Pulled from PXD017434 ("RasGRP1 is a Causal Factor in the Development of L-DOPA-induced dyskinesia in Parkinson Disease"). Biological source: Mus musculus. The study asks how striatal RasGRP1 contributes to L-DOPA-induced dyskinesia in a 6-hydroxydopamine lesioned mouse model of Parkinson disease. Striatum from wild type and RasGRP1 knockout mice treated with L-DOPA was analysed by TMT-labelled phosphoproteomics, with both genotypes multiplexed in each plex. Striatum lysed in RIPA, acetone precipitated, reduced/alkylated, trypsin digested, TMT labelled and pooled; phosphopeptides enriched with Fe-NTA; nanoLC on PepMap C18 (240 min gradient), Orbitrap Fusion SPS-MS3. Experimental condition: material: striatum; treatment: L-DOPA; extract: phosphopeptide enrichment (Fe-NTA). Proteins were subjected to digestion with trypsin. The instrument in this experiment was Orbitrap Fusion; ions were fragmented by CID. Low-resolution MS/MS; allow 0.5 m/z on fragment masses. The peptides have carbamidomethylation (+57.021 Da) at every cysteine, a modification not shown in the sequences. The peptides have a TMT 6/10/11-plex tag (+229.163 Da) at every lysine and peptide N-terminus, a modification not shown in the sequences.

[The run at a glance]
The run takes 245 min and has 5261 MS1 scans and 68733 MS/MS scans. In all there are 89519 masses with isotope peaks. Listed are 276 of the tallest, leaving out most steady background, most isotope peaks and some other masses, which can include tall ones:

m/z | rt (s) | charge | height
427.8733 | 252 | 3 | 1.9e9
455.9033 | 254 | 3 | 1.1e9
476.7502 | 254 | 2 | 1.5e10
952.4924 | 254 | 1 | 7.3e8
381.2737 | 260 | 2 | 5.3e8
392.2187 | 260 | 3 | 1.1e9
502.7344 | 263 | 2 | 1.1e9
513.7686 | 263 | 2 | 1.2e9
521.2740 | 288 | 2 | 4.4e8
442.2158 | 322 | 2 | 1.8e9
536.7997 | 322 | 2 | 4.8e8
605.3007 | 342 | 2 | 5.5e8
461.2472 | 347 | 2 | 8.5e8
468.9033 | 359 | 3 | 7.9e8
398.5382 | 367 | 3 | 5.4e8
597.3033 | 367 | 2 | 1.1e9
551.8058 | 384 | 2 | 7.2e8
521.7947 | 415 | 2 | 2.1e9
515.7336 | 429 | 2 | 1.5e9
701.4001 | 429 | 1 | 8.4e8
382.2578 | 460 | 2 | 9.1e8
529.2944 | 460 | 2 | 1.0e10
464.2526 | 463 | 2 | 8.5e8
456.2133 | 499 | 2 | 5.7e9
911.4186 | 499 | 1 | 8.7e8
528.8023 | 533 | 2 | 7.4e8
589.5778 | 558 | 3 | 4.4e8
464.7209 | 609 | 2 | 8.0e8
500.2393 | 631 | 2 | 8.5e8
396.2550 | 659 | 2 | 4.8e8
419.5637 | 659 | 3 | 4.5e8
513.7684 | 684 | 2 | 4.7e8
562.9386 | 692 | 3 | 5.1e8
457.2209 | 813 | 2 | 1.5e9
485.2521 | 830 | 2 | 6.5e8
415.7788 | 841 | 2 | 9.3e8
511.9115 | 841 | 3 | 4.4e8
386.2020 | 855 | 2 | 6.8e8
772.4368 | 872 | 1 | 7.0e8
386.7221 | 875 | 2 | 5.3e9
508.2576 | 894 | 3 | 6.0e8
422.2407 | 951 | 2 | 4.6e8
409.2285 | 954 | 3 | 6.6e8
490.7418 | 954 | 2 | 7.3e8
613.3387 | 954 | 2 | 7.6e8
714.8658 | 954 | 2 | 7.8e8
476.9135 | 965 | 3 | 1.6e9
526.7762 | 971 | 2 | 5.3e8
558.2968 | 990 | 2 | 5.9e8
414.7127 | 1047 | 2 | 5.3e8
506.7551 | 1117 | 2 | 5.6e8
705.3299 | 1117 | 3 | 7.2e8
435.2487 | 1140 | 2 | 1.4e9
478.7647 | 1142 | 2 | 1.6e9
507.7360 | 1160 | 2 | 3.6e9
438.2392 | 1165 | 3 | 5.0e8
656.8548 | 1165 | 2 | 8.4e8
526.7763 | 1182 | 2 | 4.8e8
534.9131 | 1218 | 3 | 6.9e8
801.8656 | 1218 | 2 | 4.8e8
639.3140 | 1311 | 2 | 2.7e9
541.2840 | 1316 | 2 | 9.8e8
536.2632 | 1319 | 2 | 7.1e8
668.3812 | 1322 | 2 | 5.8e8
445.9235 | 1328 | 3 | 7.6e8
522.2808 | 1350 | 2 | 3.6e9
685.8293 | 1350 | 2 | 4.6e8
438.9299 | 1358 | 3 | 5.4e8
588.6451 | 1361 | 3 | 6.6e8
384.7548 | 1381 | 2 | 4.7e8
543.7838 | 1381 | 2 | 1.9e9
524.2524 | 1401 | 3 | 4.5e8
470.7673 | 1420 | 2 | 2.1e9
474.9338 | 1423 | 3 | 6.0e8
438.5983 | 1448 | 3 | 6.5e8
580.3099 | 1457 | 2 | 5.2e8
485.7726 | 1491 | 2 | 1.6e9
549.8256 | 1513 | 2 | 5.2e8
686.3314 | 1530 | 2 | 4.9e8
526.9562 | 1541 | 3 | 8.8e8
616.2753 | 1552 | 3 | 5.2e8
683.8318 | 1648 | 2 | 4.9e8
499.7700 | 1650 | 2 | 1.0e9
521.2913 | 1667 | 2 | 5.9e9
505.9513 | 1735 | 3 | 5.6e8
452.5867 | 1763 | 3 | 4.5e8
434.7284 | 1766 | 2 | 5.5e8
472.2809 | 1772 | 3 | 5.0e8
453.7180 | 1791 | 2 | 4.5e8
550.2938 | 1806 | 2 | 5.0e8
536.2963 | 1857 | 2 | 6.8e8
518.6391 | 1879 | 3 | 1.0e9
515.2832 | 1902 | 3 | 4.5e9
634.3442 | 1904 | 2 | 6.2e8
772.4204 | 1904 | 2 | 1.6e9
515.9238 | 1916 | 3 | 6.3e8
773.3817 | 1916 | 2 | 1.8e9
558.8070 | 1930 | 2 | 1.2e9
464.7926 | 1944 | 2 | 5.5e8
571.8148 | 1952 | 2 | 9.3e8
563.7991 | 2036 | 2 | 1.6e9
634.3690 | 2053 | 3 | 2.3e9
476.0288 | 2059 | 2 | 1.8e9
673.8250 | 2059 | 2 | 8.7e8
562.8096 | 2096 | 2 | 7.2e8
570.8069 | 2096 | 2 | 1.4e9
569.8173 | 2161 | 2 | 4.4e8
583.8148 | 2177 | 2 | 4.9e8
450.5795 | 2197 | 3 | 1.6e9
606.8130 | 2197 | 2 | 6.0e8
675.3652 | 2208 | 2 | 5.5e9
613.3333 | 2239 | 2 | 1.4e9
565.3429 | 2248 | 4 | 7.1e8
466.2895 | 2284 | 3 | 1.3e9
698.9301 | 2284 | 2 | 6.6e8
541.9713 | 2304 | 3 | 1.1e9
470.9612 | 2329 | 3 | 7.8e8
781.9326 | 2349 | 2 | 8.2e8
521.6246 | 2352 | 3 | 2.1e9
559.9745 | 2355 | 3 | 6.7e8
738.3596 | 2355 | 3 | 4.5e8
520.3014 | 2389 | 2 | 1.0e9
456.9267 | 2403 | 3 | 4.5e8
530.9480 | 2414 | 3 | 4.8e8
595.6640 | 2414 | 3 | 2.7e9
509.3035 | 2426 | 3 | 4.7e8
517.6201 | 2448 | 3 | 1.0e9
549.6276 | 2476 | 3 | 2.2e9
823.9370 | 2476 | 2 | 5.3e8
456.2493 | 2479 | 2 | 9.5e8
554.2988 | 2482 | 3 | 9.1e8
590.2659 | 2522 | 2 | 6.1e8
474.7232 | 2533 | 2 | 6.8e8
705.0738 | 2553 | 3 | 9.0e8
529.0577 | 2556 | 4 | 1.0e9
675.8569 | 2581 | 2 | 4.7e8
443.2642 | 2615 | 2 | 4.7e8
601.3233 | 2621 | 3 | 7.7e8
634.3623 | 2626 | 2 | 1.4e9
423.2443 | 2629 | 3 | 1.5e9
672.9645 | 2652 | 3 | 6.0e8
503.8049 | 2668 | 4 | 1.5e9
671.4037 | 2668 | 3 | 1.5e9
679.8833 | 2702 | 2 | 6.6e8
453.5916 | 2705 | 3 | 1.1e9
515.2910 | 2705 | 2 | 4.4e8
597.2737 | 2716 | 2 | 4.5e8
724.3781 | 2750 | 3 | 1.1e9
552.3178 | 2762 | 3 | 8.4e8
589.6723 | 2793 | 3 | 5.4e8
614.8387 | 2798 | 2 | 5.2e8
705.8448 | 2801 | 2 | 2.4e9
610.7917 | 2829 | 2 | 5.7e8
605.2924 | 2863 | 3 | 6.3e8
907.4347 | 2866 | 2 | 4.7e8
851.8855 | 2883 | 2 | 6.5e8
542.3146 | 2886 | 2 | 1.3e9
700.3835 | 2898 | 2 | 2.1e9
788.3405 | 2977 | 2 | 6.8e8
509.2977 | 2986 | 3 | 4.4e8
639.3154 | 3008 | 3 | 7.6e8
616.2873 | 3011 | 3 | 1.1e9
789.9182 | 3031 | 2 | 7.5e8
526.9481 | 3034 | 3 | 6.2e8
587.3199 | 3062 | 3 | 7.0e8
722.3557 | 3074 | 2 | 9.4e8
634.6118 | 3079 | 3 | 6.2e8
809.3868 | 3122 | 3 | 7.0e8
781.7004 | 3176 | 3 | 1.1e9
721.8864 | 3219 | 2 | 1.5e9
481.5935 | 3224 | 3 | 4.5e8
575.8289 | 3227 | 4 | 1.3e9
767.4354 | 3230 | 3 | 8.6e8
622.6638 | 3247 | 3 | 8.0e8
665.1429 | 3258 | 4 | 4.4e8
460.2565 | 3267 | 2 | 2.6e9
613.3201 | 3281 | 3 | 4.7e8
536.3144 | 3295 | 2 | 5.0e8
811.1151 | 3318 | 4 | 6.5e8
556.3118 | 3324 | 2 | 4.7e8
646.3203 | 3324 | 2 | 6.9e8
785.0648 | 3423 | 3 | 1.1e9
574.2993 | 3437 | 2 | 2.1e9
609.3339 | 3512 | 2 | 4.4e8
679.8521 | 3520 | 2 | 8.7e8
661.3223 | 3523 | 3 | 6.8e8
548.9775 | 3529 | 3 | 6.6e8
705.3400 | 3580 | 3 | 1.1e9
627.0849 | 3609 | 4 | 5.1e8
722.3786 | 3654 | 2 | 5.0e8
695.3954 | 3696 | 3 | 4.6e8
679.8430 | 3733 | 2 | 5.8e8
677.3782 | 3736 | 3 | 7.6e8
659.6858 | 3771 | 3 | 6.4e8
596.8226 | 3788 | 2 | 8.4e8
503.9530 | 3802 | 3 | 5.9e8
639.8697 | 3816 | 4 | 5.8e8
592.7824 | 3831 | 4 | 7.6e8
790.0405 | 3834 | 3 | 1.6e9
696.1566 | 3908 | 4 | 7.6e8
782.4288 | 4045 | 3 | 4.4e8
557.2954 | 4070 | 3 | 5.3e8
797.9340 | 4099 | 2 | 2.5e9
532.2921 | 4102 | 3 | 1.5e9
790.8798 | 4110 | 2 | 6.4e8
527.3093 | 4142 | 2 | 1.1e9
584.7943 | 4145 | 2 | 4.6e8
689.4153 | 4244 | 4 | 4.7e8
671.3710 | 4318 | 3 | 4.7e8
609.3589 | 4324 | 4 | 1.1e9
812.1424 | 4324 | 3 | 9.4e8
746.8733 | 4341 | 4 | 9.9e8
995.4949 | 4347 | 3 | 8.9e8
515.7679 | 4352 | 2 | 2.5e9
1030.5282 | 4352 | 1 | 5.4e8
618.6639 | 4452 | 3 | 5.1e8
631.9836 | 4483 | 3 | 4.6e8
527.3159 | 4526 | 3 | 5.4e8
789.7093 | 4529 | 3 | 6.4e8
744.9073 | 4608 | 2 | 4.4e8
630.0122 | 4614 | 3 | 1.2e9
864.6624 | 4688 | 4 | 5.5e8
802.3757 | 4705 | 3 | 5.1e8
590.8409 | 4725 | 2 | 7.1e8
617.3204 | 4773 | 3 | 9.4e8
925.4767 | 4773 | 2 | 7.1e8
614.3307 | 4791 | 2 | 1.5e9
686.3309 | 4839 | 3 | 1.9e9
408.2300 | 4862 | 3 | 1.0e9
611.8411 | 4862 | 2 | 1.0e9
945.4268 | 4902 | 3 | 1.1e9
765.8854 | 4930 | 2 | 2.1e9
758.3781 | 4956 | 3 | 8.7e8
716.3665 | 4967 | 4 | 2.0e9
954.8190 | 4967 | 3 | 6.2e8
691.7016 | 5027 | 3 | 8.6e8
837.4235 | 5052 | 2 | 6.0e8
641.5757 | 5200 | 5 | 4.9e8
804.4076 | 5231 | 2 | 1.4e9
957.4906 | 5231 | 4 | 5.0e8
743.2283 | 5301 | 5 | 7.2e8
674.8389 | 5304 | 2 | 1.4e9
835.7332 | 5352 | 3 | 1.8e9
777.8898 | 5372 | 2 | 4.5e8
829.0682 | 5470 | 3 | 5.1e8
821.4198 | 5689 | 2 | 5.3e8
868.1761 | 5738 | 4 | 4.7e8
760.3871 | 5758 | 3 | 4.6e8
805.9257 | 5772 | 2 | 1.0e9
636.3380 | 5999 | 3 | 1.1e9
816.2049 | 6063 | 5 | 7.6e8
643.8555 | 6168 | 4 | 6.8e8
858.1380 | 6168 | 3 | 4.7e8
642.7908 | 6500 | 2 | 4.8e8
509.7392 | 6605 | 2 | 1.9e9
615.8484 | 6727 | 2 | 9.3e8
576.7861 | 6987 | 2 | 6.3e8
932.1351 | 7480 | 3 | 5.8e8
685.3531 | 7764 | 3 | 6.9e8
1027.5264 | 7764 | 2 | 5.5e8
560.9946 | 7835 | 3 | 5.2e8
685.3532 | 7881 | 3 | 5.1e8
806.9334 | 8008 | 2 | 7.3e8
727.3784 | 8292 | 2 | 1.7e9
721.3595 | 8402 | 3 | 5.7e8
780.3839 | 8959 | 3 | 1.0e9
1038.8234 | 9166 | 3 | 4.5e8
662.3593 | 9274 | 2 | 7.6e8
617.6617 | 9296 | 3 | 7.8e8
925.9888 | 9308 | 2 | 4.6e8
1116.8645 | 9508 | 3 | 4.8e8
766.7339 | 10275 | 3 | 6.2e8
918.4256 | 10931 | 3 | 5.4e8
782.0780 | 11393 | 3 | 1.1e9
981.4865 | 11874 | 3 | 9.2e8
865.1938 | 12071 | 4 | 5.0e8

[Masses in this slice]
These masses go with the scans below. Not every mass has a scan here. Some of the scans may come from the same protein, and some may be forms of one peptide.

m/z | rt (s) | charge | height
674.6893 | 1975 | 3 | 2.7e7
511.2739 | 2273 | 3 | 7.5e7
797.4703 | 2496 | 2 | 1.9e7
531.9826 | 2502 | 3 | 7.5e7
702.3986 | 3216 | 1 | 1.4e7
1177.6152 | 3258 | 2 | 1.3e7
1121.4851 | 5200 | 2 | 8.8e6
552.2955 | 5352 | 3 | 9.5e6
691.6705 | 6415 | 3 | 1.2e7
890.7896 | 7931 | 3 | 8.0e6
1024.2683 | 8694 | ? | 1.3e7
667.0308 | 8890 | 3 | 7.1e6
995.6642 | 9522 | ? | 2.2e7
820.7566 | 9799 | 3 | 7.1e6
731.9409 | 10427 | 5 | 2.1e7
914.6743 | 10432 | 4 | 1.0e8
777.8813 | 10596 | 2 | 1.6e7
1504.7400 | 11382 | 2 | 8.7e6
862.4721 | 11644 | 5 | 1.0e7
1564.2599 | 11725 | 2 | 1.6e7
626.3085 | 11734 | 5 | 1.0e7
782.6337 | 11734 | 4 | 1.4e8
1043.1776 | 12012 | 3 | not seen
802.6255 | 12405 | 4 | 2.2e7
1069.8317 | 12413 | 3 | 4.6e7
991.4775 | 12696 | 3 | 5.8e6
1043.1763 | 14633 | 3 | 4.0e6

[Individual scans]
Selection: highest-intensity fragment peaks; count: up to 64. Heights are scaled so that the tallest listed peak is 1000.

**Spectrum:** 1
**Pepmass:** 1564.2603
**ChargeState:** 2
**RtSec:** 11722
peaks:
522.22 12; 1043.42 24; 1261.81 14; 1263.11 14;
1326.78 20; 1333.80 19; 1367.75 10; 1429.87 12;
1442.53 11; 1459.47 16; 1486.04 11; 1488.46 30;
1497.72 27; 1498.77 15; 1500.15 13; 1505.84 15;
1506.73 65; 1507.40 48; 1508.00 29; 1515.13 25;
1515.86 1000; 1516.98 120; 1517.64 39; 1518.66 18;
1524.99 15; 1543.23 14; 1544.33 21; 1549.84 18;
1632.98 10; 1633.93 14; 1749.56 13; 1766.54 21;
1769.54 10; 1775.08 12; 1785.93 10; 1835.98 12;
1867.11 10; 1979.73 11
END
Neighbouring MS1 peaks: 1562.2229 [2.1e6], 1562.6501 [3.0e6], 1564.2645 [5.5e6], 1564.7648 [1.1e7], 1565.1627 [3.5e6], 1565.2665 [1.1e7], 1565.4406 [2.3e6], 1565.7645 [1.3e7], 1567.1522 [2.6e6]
Candidate: RLSLES(ph)EGANEGATAAPELSALEEAFR (0.30); else RLS(ph)LESEGANEGATAAPELSALEEAFR (0.25); else something else (0.45)
From: Tubulin polymerization-promoting protein (Tppp, Q7TQD2), if the peptide is right
Peak assignments, taking the likeliest candidate: 522.22 [y(4)]

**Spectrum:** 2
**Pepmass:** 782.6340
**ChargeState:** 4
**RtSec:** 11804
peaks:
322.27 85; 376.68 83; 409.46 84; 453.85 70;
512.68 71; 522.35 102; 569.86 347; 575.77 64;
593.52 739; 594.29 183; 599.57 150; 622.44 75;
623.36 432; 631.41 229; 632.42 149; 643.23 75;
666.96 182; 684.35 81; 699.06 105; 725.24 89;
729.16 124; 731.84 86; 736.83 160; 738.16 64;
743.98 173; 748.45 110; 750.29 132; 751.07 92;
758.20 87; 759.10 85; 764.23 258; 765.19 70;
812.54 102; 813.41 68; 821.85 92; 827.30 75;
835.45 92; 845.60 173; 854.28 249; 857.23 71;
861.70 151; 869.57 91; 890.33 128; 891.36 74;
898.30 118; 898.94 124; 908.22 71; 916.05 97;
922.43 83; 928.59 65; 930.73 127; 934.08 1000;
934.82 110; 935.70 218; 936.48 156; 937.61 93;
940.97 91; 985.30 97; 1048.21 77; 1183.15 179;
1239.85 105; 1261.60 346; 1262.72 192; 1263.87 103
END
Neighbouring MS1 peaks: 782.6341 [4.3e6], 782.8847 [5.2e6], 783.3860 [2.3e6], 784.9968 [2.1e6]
Candidate: RLSLESEGANEGAT(ph)AAPELSALEEAFR (0.60); else RLS(ph)LESEGANEGATAAPELSALEEAFR (0.15); else RLSLES(ph)EGANEGATAAPELSALEEAFR (0.15)
From: Tubulin polymerization-promoting protein (Tppp, Q7TQD2)
Peak assignments, taking the likeliest candidate: 322.27 [y(2)]; 522.35 [y(4)]; 835.45 [y(7)]; 922.43 [y(8)]; 1261.60 [y(11)]; 631.41 [y(11)²⁺]; 666.96 [y(12)²⁺]; 857.23 [y(16)²⁺]; 736.83 [b(12)²⁺]; 934.08 [b(16)²⁺]; 743.98 [y(14)-H3PO4²⁺]; 758.20 [p-H3PO4⁴⁺]; 1262.72 [y(11) 13C]

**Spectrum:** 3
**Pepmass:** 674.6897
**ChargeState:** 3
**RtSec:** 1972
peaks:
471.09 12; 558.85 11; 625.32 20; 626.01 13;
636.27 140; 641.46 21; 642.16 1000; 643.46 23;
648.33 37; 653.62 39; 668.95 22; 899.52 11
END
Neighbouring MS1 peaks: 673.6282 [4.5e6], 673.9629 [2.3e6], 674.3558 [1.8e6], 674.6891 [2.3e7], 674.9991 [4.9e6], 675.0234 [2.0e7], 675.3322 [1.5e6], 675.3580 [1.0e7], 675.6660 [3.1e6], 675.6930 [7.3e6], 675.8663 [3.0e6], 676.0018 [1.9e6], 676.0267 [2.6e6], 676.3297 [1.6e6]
Candidate: KASLTHEQQQS(ph)AR (0.30); else KAS(ph)LTHEQQQSAR (0.20); else KASLT(ph)HEQQQSAR (0.10); else something else (0.40)
From: MICOS complex subunit Mic25 (Chchd6, Q91VN4), if the peptide is right
Peak assignments, taking the likeliest candidate: 641.46 [b(2)-NH3]; 642.16 [p-H3PO4³⁺]

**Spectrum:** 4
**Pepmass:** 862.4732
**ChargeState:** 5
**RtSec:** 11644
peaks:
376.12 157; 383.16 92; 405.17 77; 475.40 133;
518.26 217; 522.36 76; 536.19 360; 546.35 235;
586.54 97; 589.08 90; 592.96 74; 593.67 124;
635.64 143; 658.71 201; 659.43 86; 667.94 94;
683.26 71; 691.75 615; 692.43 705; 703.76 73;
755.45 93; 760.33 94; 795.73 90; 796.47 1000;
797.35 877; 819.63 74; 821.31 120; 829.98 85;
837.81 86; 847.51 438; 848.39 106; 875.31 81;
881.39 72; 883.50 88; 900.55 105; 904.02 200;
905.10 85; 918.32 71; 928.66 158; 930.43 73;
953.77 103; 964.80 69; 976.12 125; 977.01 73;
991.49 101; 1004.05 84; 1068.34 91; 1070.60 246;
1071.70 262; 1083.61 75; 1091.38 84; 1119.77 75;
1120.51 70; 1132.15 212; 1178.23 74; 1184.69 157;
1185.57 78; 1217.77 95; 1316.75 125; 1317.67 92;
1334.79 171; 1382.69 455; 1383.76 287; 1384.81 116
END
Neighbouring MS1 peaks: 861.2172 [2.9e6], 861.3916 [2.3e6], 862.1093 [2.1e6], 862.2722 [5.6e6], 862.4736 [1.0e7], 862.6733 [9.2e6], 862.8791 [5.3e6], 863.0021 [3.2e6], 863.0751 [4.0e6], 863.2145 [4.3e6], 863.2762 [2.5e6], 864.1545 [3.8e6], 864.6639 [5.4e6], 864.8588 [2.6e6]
Candidate: unidentified

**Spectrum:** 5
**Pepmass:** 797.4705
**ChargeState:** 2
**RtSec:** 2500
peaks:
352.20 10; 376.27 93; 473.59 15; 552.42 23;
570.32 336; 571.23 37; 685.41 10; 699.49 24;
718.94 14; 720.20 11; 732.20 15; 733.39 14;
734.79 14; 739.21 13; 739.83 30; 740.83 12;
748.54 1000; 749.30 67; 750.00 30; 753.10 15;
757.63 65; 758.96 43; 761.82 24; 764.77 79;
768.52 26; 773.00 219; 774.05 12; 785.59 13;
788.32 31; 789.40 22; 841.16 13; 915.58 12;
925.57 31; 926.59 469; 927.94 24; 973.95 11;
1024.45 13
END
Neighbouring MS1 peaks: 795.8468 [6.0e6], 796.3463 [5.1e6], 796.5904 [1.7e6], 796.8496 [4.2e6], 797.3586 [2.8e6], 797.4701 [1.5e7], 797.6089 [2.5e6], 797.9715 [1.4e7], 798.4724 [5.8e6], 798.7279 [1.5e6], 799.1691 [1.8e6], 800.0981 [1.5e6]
Candidate: AANKT(ph)PPK (0.90)
From: Tubulin polymerization-promoting protein (Tppp, Q7TQD2)
Peak assignments: 376.27 [y(1)]; 570.32 [y(3)]; 926.59 [b(5)-H3PO4]; 748.54 [p-H3PO4²⁺]; 571.23 [y(3) 13C]

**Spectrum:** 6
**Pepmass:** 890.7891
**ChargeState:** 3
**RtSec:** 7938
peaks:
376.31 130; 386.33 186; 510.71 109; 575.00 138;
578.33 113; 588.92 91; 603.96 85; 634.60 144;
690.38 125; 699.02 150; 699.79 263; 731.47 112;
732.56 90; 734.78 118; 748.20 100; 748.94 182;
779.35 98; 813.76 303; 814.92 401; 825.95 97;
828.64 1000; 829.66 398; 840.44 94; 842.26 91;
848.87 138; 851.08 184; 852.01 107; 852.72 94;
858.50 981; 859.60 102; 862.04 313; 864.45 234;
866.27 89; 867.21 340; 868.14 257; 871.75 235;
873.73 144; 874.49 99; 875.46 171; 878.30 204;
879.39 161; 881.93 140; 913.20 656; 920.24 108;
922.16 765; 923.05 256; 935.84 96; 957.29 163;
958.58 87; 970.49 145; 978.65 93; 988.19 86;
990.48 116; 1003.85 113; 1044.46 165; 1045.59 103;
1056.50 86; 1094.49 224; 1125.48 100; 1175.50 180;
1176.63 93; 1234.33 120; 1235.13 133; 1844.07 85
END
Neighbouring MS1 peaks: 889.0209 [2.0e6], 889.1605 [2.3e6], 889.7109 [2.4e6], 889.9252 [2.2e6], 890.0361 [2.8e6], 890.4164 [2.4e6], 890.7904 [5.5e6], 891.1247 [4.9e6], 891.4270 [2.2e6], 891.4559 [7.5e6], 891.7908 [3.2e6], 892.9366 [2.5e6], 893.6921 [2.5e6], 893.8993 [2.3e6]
Candidate: SS(ph)PKSEIEVMSEPPEEK (0.90); else S(ph)SPKSEIEVMSEPPEEK (0.05)
From: SLIT-ROBO Rho GTPase-activating protein 2 (Srgap2, Q91Z67)
Peak assignments, taking the likeliest candidate: 376.31 [y(1)]; 731.47 [y(4)]; 828.64 [y(5)]; 957.29 [y(6)]; 1044.46 [y(7)]; 1175.50 [y(8)]; 867.21 [y(13)²⁺]; 1094.49 [y(15)²⁺]; 699.02 [b(8)²⁺]; 748.20 [b(9)²⁺]; 813.76 [b(10)²⁺]; 922.16 [b(12)²⁺]; 840.44 [b(4)-H3PO4]; 1056.50 [b(6)-H3PO4]; 699.79 [b(9)-H3PO4²⁺]; 913.20 [b(12)-H2O²⁺]; 970.49 [b(13)²⁺ or b(14)-H3PO4²⁺]; 858.50 [p-H3PO4³⁺]; 829.66 [y(5) 13C]; 1176.63 [y(8) 13C]

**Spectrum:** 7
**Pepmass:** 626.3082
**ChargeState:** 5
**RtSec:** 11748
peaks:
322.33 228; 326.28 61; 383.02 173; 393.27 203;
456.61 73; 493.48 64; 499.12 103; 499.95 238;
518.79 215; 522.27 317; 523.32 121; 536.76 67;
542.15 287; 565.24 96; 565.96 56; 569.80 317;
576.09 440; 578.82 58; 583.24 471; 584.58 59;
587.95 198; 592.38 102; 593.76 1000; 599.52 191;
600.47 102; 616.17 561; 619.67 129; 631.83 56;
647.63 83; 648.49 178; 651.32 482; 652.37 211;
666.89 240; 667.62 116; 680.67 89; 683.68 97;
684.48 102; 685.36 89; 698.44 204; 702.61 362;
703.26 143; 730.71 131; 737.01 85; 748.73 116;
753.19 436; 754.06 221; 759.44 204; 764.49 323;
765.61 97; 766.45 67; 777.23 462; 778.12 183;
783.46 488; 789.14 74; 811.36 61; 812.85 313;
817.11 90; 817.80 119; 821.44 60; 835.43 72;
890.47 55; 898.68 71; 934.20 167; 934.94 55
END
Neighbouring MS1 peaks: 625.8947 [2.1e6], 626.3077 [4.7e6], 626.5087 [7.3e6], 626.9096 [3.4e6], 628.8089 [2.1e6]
Candidate: RLSLESEGANEGATAAPELS(ph)ALEEAFR (0.40); else RLSLES(ph)EGANEGATAAPELSALEEAFR (0.30); else RLS(ph)LESEGANEGATAAPELSALEEAFR (0.10); else RLSLESEGANEGAT(ph)AAPELSALEEAFR (0.10)
From: Tubulin polymerization-promoting protein (Tppp, Q7TQD2)
Peak assignments, taking the likeliest candidate: 322.33 [y(2)]; 393.27 [y(3)]; 522.27 [y(4)]; 651.32 [y(5)]; 326.28 [y(5)²⁺]; 764.49 [y(6)]; 835.43 [y(7)]; 737.01 [b(12)²⁺]; 523.32 [y(4) 13C]; 652.37 [y(5) 13C]; 765.61 [y(6) 13C]

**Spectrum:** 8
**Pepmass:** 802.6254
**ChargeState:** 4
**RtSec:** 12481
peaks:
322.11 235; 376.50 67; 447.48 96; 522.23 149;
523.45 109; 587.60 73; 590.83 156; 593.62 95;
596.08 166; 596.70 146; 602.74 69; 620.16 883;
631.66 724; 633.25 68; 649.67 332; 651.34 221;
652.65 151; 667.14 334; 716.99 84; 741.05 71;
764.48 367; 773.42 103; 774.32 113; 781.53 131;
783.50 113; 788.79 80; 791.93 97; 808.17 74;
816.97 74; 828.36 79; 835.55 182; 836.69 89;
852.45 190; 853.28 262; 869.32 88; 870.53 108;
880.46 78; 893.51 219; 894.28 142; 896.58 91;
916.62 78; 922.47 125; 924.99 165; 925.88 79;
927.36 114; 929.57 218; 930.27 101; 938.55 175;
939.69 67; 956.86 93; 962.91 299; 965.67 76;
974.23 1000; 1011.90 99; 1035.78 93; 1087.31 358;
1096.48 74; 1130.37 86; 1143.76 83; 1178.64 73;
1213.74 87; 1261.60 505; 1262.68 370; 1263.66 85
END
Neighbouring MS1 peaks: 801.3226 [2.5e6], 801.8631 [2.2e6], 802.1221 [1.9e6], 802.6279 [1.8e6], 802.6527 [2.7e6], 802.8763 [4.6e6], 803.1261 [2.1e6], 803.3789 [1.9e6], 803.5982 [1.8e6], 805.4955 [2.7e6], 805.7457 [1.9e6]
Candidate: RLSLES(ph)EGANEGAT(ph)AAPELSALEEAFR (0.65); else RLS(ph)LESEGANEGAT(ph)AAPELSALEEAFR (0.25); else RLS(ph)LES(ph)EGANEGATAAPELSALEEAFR (0.05)
From: Tubulin polymerization-promoting protein (Tppp, Q7TQD2)
Peak assignments, taking the likeliest candidate: 322.11 [y(2)]; 522.23 [y(4)]; 651.34 [y(5)]; 764.48 [y(6)]; 835.55 [y(7)]; 922.47 [y(8)]; 1035.78 [y(9)]; 1261.60 [y(11)]; 631.66 [y(11)²⁺]; 667.14 [y(12)²⁺]; 938.55 [b(15)²⁺]; 974.23 [b(16)²⁺]; 1087.31 [b(18)²⁺]; 1143.76 [b(19)²⁺]; 633.25 [y(5)-H2O]; 808.17 [y(16)-H3PO4²⁺]; 924.99 [b(16)-H3PO4²⁺]; 1213.74 [b(21)-H2O²⁺]; 1096.48 [a(7)]; 929.57 [b(15)-H2O²⁺ or y(18)-H3PO4²⁺]; 836.69 [y(7) 13C]; 1262.68 [y(11) 13C]

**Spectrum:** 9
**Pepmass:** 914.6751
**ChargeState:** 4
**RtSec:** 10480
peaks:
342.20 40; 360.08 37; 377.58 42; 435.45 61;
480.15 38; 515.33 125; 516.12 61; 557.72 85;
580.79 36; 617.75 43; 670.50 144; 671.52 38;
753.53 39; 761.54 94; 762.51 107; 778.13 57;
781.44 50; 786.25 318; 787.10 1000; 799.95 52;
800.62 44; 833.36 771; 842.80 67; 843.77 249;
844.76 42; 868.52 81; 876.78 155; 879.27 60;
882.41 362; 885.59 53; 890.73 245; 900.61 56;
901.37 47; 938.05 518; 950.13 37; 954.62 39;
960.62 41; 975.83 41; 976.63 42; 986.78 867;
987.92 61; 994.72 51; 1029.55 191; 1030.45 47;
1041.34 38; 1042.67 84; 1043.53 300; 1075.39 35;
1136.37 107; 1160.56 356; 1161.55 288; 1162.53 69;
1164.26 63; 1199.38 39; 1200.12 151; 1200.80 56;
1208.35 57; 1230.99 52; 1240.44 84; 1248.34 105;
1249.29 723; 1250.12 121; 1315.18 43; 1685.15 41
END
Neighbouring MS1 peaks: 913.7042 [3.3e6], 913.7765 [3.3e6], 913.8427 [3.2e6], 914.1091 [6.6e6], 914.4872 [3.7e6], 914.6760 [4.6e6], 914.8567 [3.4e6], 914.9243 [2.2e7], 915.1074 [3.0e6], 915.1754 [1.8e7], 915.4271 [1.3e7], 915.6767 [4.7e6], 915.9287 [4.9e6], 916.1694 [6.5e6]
Candidate: VDIITEEMPENALPS(ph)DEDDKDPNDPYR (0.98)
From: AP-3 complex subunit delta-1 (Ap3d1, O54774)
Peak assignments: 435.45 [y(3)]; 761.54 [y(6)]; 938.05 [y(13)²⁺]; 986.78 [y(14)²⁺]; 1200.12 [y(18)²⁺]; 557.72 [b(3)]; 670.50 [b(4)]; 900.61 [b(6)]; 515.33 [b(7)²⁺]; 1160.56 [b(8)]; 1685.15 [b(13)]; 753.53 [b(5)-H2O]; 876.78 [y(20)³⁺ or y(7)]; 1029.55 [b(7) or y(16)-H3PO4²⁺]; 671.52 [b(4) 13C]; 1161.55 [b(8) 13C]

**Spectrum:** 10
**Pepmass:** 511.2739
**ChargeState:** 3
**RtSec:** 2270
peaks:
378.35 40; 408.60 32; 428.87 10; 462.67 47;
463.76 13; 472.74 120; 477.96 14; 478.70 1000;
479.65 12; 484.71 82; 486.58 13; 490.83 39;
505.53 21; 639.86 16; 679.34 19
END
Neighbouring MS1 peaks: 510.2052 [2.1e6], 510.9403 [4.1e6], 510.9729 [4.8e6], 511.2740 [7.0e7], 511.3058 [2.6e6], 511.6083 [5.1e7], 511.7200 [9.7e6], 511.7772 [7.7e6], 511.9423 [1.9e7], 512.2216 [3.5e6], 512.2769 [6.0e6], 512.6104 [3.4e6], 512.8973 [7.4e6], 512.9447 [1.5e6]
Candidate: KVS(ph)TSGQMR (0.80); else KVST(ph)SGQMR (0.10)
From: Diacylglycerol kinase eta (Dgkh, D3YXJ0)
Peak assignments, taking the likeliest candidate: 679.34 [y(6)]; 378.35 [b(3)-H3PO4²⁺]; 472.74 [b(5)-H3PO4²⁺]; 478.70 [p-H3PO4³⁺]; 505.53 [p-H2O³⁺]

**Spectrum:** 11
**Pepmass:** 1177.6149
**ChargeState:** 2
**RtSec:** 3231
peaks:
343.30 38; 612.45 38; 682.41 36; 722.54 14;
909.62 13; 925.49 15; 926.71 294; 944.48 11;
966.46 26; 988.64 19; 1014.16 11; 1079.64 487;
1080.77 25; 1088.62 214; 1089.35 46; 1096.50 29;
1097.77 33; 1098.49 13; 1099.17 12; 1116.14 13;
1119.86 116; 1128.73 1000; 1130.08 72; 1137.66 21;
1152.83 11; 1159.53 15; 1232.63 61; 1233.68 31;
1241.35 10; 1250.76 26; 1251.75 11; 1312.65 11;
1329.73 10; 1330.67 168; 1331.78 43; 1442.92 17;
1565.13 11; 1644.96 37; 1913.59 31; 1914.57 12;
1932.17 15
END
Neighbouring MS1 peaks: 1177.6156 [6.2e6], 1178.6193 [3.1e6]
Candidate: AANKT(ph)PPKS(ph)PGDPAR (0.90)
From: Tubulin polymerization-promoting protein (Tppp, Q7TQD2)
Peak assignments: 343.30 [y(3)]; 612.45 [y(6)]; 1330.67 [y(10)]; 1232.63 [y(10)-H3PO4]; 926.71 [b(5)-H3PO4]; 1644.96 [b(9)-H3PO4]; 1128.73 [p-H3PO4²⁺]; 1331.78 [y(10) 13C]

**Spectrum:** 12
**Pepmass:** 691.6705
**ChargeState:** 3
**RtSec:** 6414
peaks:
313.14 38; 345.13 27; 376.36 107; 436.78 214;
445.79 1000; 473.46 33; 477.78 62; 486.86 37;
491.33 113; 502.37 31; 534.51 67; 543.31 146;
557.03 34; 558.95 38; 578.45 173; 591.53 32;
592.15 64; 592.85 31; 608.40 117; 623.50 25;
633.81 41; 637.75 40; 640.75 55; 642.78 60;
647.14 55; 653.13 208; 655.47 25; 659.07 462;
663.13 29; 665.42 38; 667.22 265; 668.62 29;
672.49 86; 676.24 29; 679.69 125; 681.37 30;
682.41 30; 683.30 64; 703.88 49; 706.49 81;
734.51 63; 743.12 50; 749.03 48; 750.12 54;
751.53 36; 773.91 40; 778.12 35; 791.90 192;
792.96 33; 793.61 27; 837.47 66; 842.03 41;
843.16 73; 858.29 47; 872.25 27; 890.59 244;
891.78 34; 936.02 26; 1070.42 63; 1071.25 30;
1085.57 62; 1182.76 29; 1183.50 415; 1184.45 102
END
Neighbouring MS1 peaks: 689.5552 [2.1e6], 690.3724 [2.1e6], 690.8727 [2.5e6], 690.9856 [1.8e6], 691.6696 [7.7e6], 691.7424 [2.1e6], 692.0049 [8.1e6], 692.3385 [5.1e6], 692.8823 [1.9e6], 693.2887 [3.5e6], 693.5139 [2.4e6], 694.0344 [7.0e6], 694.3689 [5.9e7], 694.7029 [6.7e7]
Candidate: LTS(ph)SCPDLPSQSDK (0.45); else LTSS(ph)CPDLPSQSDK (0.35); else LT(ph)SSCPDLPSQSDK (0.20)
From: Syntaxin-17 (Stx17, Q9D0I4)
Peak assignments, taking the likeliest candidate: 376.36 [y(1)]; 491.33 [y(2)]; 578.45 [y(3)]; 706.49 [y(4)]; 793.61 [y(5)]; 890.59 [y(6)]; 445.79 [y(6)²⁺]; 502.37 [y(7)²⁺]; 608.40 [y(9)²⁺]; 1070.42 [b(7)]; 1183.50 [b(8)]; 791.90 [b(12)²⁺]; 473.46 [y(2)-H2O]; 679.69 [y(10)-H2O²⁺]; 486.86 [b(7)-H3PO4²⁺]; 1085.57 [b(8)-H3PO4]; 543.31 [b(8)-H3PO4²⁺]; 1182.76 [b(9)-H3PO4]; 743.12 [b(12)-H3PO4²⁺]; 659.07 [p-H3PO4³⁺]; 891.78 [y(6) 13C]; 1071.25 [b(7) 13C]; 1184.45 [b(8) 13C]

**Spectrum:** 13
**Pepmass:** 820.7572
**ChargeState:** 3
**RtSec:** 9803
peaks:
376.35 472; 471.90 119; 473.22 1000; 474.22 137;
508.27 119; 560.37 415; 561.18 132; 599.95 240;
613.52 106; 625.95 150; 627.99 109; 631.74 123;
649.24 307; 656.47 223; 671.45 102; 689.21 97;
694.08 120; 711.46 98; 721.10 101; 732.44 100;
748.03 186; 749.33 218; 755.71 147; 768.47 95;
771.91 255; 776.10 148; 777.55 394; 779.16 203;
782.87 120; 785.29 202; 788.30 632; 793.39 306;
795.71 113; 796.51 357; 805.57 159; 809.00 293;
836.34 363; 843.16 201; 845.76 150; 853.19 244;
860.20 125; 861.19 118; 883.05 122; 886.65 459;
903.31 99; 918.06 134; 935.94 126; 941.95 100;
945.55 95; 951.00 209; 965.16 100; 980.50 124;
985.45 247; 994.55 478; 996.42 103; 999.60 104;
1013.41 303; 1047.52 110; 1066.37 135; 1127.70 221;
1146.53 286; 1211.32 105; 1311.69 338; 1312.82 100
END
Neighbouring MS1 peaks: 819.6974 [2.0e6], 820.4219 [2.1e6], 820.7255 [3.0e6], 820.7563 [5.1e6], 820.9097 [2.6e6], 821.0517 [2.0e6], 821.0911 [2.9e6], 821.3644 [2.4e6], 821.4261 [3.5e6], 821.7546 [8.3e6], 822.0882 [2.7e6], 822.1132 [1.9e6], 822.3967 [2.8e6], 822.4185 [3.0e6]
Candidate: TY(ph)SAPAINAIQGGAFESPK (0.90); else TYS(ph)APAINAIQGGAFESPK (0.05)
From: MKIAA0704 protein (mKIAA0704, Q6A012)
Peak assignments, taking the likeliest candidate: 376.35 [y(1)]; 473.22 [y(2)]; 560.37 [y(3)]; 689.21 [y(4)]; 836.34 [y(5)]; 631.74 [y(10)²⁺]; 732.44 [b(4)]; 1013.41 [b(7)]; 1127.70 [b(8)]; 599.95 [b(9)²⁺]; 1311.69 [b(10)]; 656.47 [b(10)²⁺]; 777.55 [b(13)²⁺]; 886.65 [b(15)²⁺]; 951.00 [b(16)²⁺]; 994.55 [b(17)²⁺]; 671.45 [y(4)-H2O]; 711.46 [b(11)-H2O²⁺]; 768.47 [b(13)-H2O²⁺]; 985.45 [b(17)-H2O²⁺ or a(7)]; 474.22 [y(2) 13C]; 561.18 [y(3) 13C]; 1312.82 [b(10) 13C]

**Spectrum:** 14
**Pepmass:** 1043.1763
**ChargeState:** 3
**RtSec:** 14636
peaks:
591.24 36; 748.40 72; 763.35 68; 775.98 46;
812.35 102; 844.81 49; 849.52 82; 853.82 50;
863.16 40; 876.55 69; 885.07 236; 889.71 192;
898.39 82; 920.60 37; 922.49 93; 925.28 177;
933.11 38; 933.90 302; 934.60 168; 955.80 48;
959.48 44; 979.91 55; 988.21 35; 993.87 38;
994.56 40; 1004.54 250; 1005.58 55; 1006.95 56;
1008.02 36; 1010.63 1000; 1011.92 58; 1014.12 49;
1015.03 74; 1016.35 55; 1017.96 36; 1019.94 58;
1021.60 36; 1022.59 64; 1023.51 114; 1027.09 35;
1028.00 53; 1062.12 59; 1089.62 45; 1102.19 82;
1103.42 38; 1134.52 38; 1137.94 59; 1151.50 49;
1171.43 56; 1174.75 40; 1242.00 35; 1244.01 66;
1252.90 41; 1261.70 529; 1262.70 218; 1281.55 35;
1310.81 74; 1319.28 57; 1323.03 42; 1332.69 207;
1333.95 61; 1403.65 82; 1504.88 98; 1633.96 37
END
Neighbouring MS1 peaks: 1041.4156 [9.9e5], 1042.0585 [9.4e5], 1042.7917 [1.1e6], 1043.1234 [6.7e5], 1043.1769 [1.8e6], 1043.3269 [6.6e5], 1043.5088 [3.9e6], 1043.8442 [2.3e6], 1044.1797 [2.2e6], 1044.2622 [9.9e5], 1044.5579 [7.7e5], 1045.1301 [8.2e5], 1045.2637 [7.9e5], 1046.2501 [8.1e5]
Candidate: RLSLES(ph)EGANEGATAAPELSALEEAFR (0.55); else RLS(ph)LESEGANEGATAAPELSALEEAFR (0.35)
From: Tubulin polymerization-promoting protein (Tppp, Q7TQD2)
Peak assignments, taking the likeliest candidate: 922.49 [y(8)]; 1261.70 [y(11)]; 1332.69 [y(12)]; 1504.88 [y(14)]; 748.40 [b(11)²⁺]; 812.35 [b(13)²⁺]; 863.16 [b(14)²⁺]; 898.39 [b(15)²⁺]; 933.90 [b(16)²⁺]; 763.35 [b(13)-H3PO4²⁺]; 849.52 [b(15)-H3PO4²⁺]; 889.71 [b(15)-H2O²⁺]; 885.07 [b(16)-H3PO4²⁺]; 1319.28 [b(24)-H3PO4²⁺]; 925.28 [b(16)-H2O²⁺ or b(16)-NH3²⁺]; 1403.65 [y(13) or b(25)²⁺]; 1010.63 [p-H3PO4³⁺]; 1262.70 [y(11) 13C]

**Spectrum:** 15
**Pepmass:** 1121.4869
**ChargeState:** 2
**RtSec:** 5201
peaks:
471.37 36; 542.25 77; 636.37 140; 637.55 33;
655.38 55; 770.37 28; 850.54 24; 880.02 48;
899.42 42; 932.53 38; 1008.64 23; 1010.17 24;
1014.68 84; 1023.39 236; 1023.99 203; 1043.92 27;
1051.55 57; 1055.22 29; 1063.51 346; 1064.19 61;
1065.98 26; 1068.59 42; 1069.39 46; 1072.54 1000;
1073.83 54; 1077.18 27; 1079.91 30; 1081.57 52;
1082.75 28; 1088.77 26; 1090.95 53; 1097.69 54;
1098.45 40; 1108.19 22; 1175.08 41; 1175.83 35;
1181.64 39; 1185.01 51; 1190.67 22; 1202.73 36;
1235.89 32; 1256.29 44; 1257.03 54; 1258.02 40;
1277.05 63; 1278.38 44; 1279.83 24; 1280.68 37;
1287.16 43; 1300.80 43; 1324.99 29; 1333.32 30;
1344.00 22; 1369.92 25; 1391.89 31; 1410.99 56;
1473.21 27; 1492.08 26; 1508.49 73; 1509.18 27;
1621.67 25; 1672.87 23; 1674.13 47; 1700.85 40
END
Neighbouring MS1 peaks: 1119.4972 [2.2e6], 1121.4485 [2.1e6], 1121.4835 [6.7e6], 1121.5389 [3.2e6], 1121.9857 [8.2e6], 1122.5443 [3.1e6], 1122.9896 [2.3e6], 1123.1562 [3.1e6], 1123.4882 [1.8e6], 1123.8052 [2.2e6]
Candidate: HSS(ph)LPTES(ph)DEDIAPAQR (0.45); else HS(ph)SLPTES(ph)DEDIAPAQR (0.45)
From: AP-3 complex subunit delta-1 (Ap3d1, O54774)
Peak assignments, taking the likeliest candidate: 471.37 [y(4)]; 542.25 [y(5)]; 655.38 [y(6)]; 770.37 [y(7)]; 899.42 [y(8)]; 1014.68 [y(9)]; 1508.49 [y(13)]; 1621.67 [y(14)]; 932.53 [b(6)]; 636.37 [b(4)-H3PO4]; 1072.54 [p-H3PO4²⁺]; 637.55 [b(4)-H3PO4 13C]

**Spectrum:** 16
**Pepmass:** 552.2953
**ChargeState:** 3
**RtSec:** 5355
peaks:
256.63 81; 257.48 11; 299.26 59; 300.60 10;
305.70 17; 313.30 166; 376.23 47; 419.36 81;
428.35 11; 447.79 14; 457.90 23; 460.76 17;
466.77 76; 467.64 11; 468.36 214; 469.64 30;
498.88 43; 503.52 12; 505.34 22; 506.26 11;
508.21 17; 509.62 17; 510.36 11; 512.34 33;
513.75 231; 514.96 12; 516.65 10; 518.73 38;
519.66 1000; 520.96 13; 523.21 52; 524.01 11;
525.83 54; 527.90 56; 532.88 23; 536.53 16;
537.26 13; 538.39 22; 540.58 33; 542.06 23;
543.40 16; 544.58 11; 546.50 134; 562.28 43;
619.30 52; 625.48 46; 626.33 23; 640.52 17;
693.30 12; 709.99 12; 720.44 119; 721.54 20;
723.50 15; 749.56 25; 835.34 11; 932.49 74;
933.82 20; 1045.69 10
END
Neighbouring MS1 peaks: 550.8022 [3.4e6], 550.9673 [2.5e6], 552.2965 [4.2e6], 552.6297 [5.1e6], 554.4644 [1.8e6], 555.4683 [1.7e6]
Candidate: RGS(ph)LPDTGWK (0.99)
From: Low-density lipoprotein receptor-related protein 4 (Lrp4, Q8VI56)
Peak assignments: 376.23 [y(1)]; 562.28 [y(2)]; 619.30 [y(3)]; 720.44 [y(4)]; 932.49 [y(6)]; 466.77 [y(6)²⁺]; 523.21 [y(7)²⁺]; 468.36 [b(6)²⁺]; 518.73 [b(7)²⁺]; 457.90 [y(6)-H2O²⁺]; 512.34 [b(3)-H3PO4]; 256.63 [b(3)-H3PO4²⁺]; 625.48 [b(4)-H3PO4]; 313.30 [b(4)-H3PO4²⁺]; 419.36 [b(6)-H3PO4²⁺]; 469.64 [b(7)-H3PO4²⁺]; 538.39 [b(8)-H2O²⁺]; 519.66 [p-H3PO4³⁺]; 546.50 [p-H2O³⁺]; 721.54 [y(4) 13C]

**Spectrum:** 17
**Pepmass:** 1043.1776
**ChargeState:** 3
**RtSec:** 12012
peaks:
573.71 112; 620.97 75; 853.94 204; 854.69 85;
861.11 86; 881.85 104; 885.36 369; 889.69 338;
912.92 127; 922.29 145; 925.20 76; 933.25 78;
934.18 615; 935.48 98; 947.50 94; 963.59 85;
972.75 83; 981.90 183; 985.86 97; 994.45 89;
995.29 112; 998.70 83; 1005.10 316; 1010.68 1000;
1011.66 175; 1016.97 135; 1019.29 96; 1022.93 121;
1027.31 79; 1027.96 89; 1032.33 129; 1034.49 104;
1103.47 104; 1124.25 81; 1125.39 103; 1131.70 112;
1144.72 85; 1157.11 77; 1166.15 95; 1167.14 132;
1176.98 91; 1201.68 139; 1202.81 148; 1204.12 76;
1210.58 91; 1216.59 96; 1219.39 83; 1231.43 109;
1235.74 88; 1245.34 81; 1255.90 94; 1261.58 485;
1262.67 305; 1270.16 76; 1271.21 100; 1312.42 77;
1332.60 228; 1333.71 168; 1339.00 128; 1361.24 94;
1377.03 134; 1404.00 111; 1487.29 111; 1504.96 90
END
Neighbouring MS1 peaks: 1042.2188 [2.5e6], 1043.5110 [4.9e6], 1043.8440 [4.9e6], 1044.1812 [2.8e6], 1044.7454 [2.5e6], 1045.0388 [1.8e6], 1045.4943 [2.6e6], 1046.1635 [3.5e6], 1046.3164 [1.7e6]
Candidate: RLSLESEGANEGAT(ph)AAPELSALEEAFR (0.45); else RLSLES(ph)EGANEGATAAPELSALEEAFR (0.25); else RLS(ph)LESEGANEGATAAPELSALEEAFR (0.20)
From: Tubulin polymerization-promoting protein (Tppp, Q7TQD2)
Peak assignments, taking the likeliest candidate: 922.29 [y(8)]; 1261.58 [y(11)]; 1332.60 [y(12)]; 934.18 [b(16)²⁺]; 1103.47 [b(19)²⁺]; 1005.10 [y(19)-H2O²⁺]; 1166.15 [y(23)-H3PO4²⁺]; 1027.31 [b(7)-NH3]; 853.94 [b(14)-H2O²⁺]; 889.69 [b(15)-H2O²⁺]; 885.36 [b(16)-H3PO4²⁺]; 933.25 [b(17)-H3PO4²⁺]; 1010.68 [p-H3PO4³⁺]; 1262.67 [y(11) 13C]; 1333.71 [y(12) 13C]

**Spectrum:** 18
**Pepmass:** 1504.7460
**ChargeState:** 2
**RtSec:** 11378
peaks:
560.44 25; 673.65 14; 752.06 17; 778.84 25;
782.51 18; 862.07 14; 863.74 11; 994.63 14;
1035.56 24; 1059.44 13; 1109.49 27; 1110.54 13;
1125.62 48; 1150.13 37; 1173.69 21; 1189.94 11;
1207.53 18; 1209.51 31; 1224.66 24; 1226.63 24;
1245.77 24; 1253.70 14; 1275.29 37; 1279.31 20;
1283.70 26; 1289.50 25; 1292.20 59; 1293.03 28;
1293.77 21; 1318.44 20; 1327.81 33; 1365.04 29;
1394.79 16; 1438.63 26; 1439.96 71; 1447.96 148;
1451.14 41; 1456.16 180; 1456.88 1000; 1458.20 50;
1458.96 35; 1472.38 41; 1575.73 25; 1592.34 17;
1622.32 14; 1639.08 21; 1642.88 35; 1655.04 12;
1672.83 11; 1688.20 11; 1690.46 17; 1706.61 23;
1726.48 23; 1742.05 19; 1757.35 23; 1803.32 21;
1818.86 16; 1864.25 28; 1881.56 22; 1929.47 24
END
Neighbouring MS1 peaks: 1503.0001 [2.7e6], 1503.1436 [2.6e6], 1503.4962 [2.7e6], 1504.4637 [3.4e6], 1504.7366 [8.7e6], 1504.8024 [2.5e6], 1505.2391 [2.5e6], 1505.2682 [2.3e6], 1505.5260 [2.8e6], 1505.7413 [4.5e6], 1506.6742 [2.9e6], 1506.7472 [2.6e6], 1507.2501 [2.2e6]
Candidate: unknown

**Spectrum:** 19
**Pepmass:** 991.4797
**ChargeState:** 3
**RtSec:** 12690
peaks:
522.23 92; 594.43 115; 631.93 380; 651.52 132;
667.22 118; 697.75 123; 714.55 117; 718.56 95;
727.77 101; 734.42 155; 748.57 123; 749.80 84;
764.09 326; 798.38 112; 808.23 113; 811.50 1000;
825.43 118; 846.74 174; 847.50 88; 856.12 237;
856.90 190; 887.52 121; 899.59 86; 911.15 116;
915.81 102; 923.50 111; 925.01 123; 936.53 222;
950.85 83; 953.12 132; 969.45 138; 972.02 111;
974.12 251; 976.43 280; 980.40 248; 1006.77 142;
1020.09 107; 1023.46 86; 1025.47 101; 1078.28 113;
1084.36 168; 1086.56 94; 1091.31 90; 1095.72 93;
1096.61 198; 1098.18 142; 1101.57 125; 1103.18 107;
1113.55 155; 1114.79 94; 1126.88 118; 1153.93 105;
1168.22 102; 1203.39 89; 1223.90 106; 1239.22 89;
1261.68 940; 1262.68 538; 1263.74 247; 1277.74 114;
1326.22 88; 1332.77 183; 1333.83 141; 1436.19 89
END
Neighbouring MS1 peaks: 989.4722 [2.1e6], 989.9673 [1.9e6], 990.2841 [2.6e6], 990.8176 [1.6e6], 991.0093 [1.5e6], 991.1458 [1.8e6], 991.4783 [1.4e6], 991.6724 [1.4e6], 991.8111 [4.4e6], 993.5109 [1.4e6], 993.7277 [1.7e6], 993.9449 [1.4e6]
Candidate: LSLES(ph)EGANEGATAAPELSALEEAFR isolated at M+1 (0.45); else LS(ph)LESEGANEGATAAPELSALEEAFR isolated at M+1 (0.30); else something else (0.25)
From: Tubulin polymerization-promoting protein (Tppp, Q7TQD2), if the peptide is right
Peak assignments, taking the likeliest candidate: 522.23 [y(4)]; 651.52 [y(5)]; 1261.68 [y(11)]; 1332.77 [y(12)]; 974.12 [y(19)²⁺]; 1096.61 [b(8)]; 856.12 [b(15)²⁺]; 1101.57 [y(22)-H3PO4²⁺]; 1020.09 [b(19)-H3PO4²⁺]; 1095.72 [b(20)-H2O²⁺]; 811.50 [b(14)-H2O²⁺ or a(5)]; 1025.47 [b(7) or b(18)²⁺]; 1262.68 [y(11) 13C]; 1333.83 [y(12) 13C]

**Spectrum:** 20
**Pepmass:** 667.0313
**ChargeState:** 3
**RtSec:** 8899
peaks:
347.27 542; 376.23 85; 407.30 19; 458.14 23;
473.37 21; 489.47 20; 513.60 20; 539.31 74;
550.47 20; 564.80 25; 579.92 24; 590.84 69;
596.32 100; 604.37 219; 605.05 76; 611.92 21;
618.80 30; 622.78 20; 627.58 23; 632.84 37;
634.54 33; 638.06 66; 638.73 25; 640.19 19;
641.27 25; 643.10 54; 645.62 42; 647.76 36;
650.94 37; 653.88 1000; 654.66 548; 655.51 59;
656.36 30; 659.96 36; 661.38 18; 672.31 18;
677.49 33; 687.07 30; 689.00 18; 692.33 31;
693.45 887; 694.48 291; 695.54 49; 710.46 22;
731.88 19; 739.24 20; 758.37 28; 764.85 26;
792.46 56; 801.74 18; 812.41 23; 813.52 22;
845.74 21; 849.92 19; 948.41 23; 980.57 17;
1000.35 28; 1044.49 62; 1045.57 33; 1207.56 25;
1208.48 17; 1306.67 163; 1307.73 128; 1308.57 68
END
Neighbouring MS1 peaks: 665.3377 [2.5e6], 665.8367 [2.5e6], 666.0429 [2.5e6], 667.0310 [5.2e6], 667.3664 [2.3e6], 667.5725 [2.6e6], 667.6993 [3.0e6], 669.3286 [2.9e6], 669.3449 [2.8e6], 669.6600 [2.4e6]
Candidate: VDLVDESGYVPGYK (0.99)
From: Tubulin polymerization-promoting protein (Tppp, Q7TQD2)
Peak assignments: 376.23 [y(1)]; 596.32 [y(3)]; 693.45 [y(4)]; 347.27 [y(4)²⁺]; 792.46 [y(5)]; 550.47 [y(8)²⁺]; 1044.49 [b(8)]; 1207.56 [b(9)]; 604.37 [b(9)²⁺]; 1306.67 [b(10)]; 653.88 [b(10)²⁺]; 812.41 [b(13)²⁺]; 694.48 [y(4) 13C]; 1045.57 [b(8) 13C]; 1208.48 [b(9) 13C]; 1307.73 [b(10) 13C]

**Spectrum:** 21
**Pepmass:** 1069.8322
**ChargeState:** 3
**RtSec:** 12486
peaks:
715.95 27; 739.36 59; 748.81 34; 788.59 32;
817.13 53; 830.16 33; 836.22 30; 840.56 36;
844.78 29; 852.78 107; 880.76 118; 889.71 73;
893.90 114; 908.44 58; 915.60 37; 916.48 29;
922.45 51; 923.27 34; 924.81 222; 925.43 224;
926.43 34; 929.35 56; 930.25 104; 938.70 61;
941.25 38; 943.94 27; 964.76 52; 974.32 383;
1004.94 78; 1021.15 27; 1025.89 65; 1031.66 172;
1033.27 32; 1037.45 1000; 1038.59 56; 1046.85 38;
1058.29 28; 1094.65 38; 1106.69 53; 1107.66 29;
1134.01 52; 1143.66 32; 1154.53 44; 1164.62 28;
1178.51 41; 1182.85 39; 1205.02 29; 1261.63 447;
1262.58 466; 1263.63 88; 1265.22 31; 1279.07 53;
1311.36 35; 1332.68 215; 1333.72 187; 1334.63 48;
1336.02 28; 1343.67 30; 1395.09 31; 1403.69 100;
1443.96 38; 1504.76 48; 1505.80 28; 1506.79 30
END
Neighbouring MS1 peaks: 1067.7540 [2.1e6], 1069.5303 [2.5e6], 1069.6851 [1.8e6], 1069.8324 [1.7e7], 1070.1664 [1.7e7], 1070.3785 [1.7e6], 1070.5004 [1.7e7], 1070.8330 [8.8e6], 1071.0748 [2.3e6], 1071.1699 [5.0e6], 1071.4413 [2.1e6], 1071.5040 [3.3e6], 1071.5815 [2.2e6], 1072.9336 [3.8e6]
Candidate: RLS(ph)LES(ph)EGANEGATAAPELSALEEAFR (0.40); else RLS(ph)LESEGANEGAT(ph)AAPELSALEEAFR (0.40); else RLSLES(ph)EGANEGAT(ph)AAPELSALEEAFR (0.20)
From: Tubulin polymerization-promoting protein (Tppp, Q7TQD2)
Peak assignments, taking the likeliest candidate: 922.45 [y(8)]; 1164.62 [y(10)]; 1261.63 [y(11)]; 1332.68 [y(12)]; 1403.69 [y(13)]; 1504.76 [y(14)]; 908.44 [b(5)]; 852.78 [b(13)²⁺]; 1143.66 [b(19)²⁺]; 1279.07 [b(22)²⁺]; 1343.67 [b(23)²⁺]; 1262.58 [y(24)-H2O²⁺]; 739.36 [b(11)-H3PO4²⁺]; 893.90 [b(14)-H2O²⁺]; 925.43 [b(16)-H3PO4²⁺]; 1094.65 [b(19)-H3PO4²⁺]; 974.32 [y(19)²⁺ or b(16)²⁺]; 1037.45 [p-H3PO4³⁺]; 923.27 [y(8) 13C]; 1333.72 [y(12) 13C]; 1505.80 [y(14) 13C]

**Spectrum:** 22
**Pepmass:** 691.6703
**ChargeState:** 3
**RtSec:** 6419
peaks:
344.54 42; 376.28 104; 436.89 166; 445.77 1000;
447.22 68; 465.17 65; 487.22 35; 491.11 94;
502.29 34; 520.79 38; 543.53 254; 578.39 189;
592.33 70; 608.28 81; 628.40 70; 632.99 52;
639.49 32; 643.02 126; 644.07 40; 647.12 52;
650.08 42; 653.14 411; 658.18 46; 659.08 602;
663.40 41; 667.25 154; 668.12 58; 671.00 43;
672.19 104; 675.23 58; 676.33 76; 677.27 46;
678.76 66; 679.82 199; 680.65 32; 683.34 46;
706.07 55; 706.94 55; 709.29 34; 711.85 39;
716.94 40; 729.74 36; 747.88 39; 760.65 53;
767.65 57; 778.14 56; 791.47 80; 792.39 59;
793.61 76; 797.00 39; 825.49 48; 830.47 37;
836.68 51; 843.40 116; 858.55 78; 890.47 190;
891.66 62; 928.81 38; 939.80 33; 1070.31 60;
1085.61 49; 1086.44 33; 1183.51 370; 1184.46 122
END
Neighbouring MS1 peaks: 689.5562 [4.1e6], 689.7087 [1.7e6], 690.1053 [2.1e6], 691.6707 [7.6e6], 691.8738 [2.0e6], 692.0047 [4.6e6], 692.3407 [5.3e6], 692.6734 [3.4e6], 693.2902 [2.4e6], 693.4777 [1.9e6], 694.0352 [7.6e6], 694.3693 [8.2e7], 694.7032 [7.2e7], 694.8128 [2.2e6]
Candidate: LTS(ph)SCPDLPSQSDK (0.40); else LTSS(ph)CPDLPSQSDK (0.35); else LT(ph)SSCPDLPSQSDK (0.25)
From: Syntaxin-17 (Stx17, Q9D0I4)
Peak assignments, taking the likeliest candidate: 376.28 [y(1)]; 491.11 [y(2)]; 578.39 [y(3)]; 890.47 [y(6)]; 445.77 [y(6)²⁺]; 502.29 [y(7)²⁺]; 608.28 [y(9)²⁺]; 1183.51 [b(8)]; 1085.61 [b(8)-H3PO4]; 543.53 [b(8)-H3PO4²⁺]; 679.82 [y(10)-NH3²⁺ or y(10)-H2O²⁺]; 659.08 [p-H3PO4³⁺]; 891.66 [y(6) 13C]; 1086.44 [b(8)-H3PO4 13C]; 1184.46 [b(8) 13C]

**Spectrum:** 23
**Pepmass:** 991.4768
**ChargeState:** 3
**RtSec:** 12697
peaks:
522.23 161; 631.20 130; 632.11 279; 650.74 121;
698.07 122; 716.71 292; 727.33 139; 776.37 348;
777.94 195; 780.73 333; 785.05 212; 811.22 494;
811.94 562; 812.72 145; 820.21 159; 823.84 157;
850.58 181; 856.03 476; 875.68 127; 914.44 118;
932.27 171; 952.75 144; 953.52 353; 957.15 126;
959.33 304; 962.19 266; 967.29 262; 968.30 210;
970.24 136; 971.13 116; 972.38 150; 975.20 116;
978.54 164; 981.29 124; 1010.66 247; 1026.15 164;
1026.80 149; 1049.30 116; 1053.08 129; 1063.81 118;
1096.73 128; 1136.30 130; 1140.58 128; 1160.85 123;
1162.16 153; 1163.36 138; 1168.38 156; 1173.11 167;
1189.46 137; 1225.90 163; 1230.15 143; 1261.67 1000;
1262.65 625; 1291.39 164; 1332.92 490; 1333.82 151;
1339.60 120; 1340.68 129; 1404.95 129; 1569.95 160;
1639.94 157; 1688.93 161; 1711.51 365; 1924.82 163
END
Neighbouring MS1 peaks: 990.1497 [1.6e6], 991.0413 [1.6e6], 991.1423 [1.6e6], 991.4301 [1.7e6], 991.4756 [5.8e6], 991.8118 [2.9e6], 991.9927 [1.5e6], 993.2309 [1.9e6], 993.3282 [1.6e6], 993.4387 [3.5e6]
Candidate: LS(ph)LESEGANEGATAAPELSALEEAFR isolated at M+1 (0.30); else LSLES(ph)EGANEGATAAPELSALEEAFR isolated at M+1 (0.25); else something else (0.45)
From: Tubulin polymerization-promoting protein (Tppp, Q7TQD2), if the peptide is right
Peak assignments, taking the likeliest candidate: 522.23 [y(4)]; 1261.67 [y(11)]; 1332.92 [y(12)]; 1096.73 [b(8)]; 1339.60 [b(10)]; 785.05 [b(13)²⁺]; 1639.94 [b(14)]; 856.03 [b(15)²⁺]; 1225.90 [b(22)²⁺]; 1262.65 [y(11) 13C]; 1333.82 [y(12) 13C]

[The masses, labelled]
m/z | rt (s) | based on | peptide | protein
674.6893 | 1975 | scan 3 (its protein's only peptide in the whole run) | KASLTHEQQQS(ph)AR (only a guess) | Chchd6, if the peptide is right (rests on one peptide)
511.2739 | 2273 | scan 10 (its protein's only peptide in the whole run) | KVS(ph)TSGQMR (site uncertain) | Dgkh (rests on one peptide)
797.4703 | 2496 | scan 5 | AANKT(ph)PPK | Tppp
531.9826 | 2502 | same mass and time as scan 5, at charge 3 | AANKT(ph)PPK | Tppp
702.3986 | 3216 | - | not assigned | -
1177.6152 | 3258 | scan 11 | AANKT(ph)PPKS(ph)PGDPAR | Tppp
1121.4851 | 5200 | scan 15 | HSS(ph)LPTES(ph)DEDIAPAQR (site uncertain) | Ap3d1
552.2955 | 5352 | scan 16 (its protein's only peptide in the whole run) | RGS(ph)LPDTGWK | Lrp4 (rests on one peptide)
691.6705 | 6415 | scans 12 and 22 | LTS(ph)SCPDLPSQSDK (site uncertain) | Stx17
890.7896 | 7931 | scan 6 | SS(ph)PKSEIEVMSEPPEEK (site uncertain) | Srgap2
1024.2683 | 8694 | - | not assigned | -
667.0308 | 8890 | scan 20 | VDLVDESGYVPGYK | Tppp
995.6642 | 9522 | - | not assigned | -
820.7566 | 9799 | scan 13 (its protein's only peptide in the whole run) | TY(ph)SAPAINAIQGGAFESPK (site uncertain) | MKIAA0704 protein (Q6A012) (rests on one peptide)
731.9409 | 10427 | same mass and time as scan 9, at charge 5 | VDIITEEMPENALPS(ph)DEDDKDPNDPYR | Ap3d1
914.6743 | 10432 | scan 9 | VDIITEEMPENALPS(ph)DEDDKDPNDPYR | Ap3d1
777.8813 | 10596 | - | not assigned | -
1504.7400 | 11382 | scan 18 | not assigned | -
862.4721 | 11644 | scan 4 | not assigned | -
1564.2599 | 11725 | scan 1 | RLSLES(ph)EGANEGATAAPELSALEEAFR (only a guess) | Tppp, if the peptide is right
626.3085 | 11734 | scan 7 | RLSLESEGANEGATAAPELS(ph)ALEEAFR (site uncertain) | Tppp
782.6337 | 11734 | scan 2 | RLSLESEGANEGAT(ph)AAPELSALEEAFR (site uncertain) | Tppp
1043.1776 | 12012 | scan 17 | RLSLESEGANEGAT(ph)AAPELSALEEAFR (site uncertain) | Tppp
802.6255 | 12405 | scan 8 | RLSLES(ph)EGANEGAT(ph)AAPELSALEEAFR (site uncertain) | Tppp
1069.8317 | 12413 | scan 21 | RLS(ph)LES(ph)EGANEGATAAPELSALEEAFR (site uncertain) | Tppp
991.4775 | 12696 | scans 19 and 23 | LSLES(ph)EGANEGATAAPELSALEEAFR isolated at M+1 (only a guess) | Tppp, if the peptide is right
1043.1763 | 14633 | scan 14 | RLSLES(ph)EGANEGATAAPELSALEEAFR (site uncertain) | Tppp

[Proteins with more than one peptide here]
- Scans 2, 5, 7, 8, 11, 14, 17, 20 and 21: 4 peptides of Tubulin polymerization-promoting protein (Tppp, Q7TQD2). These scans cover residues 11-25, 29-55 and 192-205 of its 218 residues. Scans 1, 19 and 23 may belong here too.
- Scans 9 and 15: 2 peptides of AP-3 complex subunit delta-1 (Ap3d1, O54774). These scans cover residues 753-796 of its 1199 residues.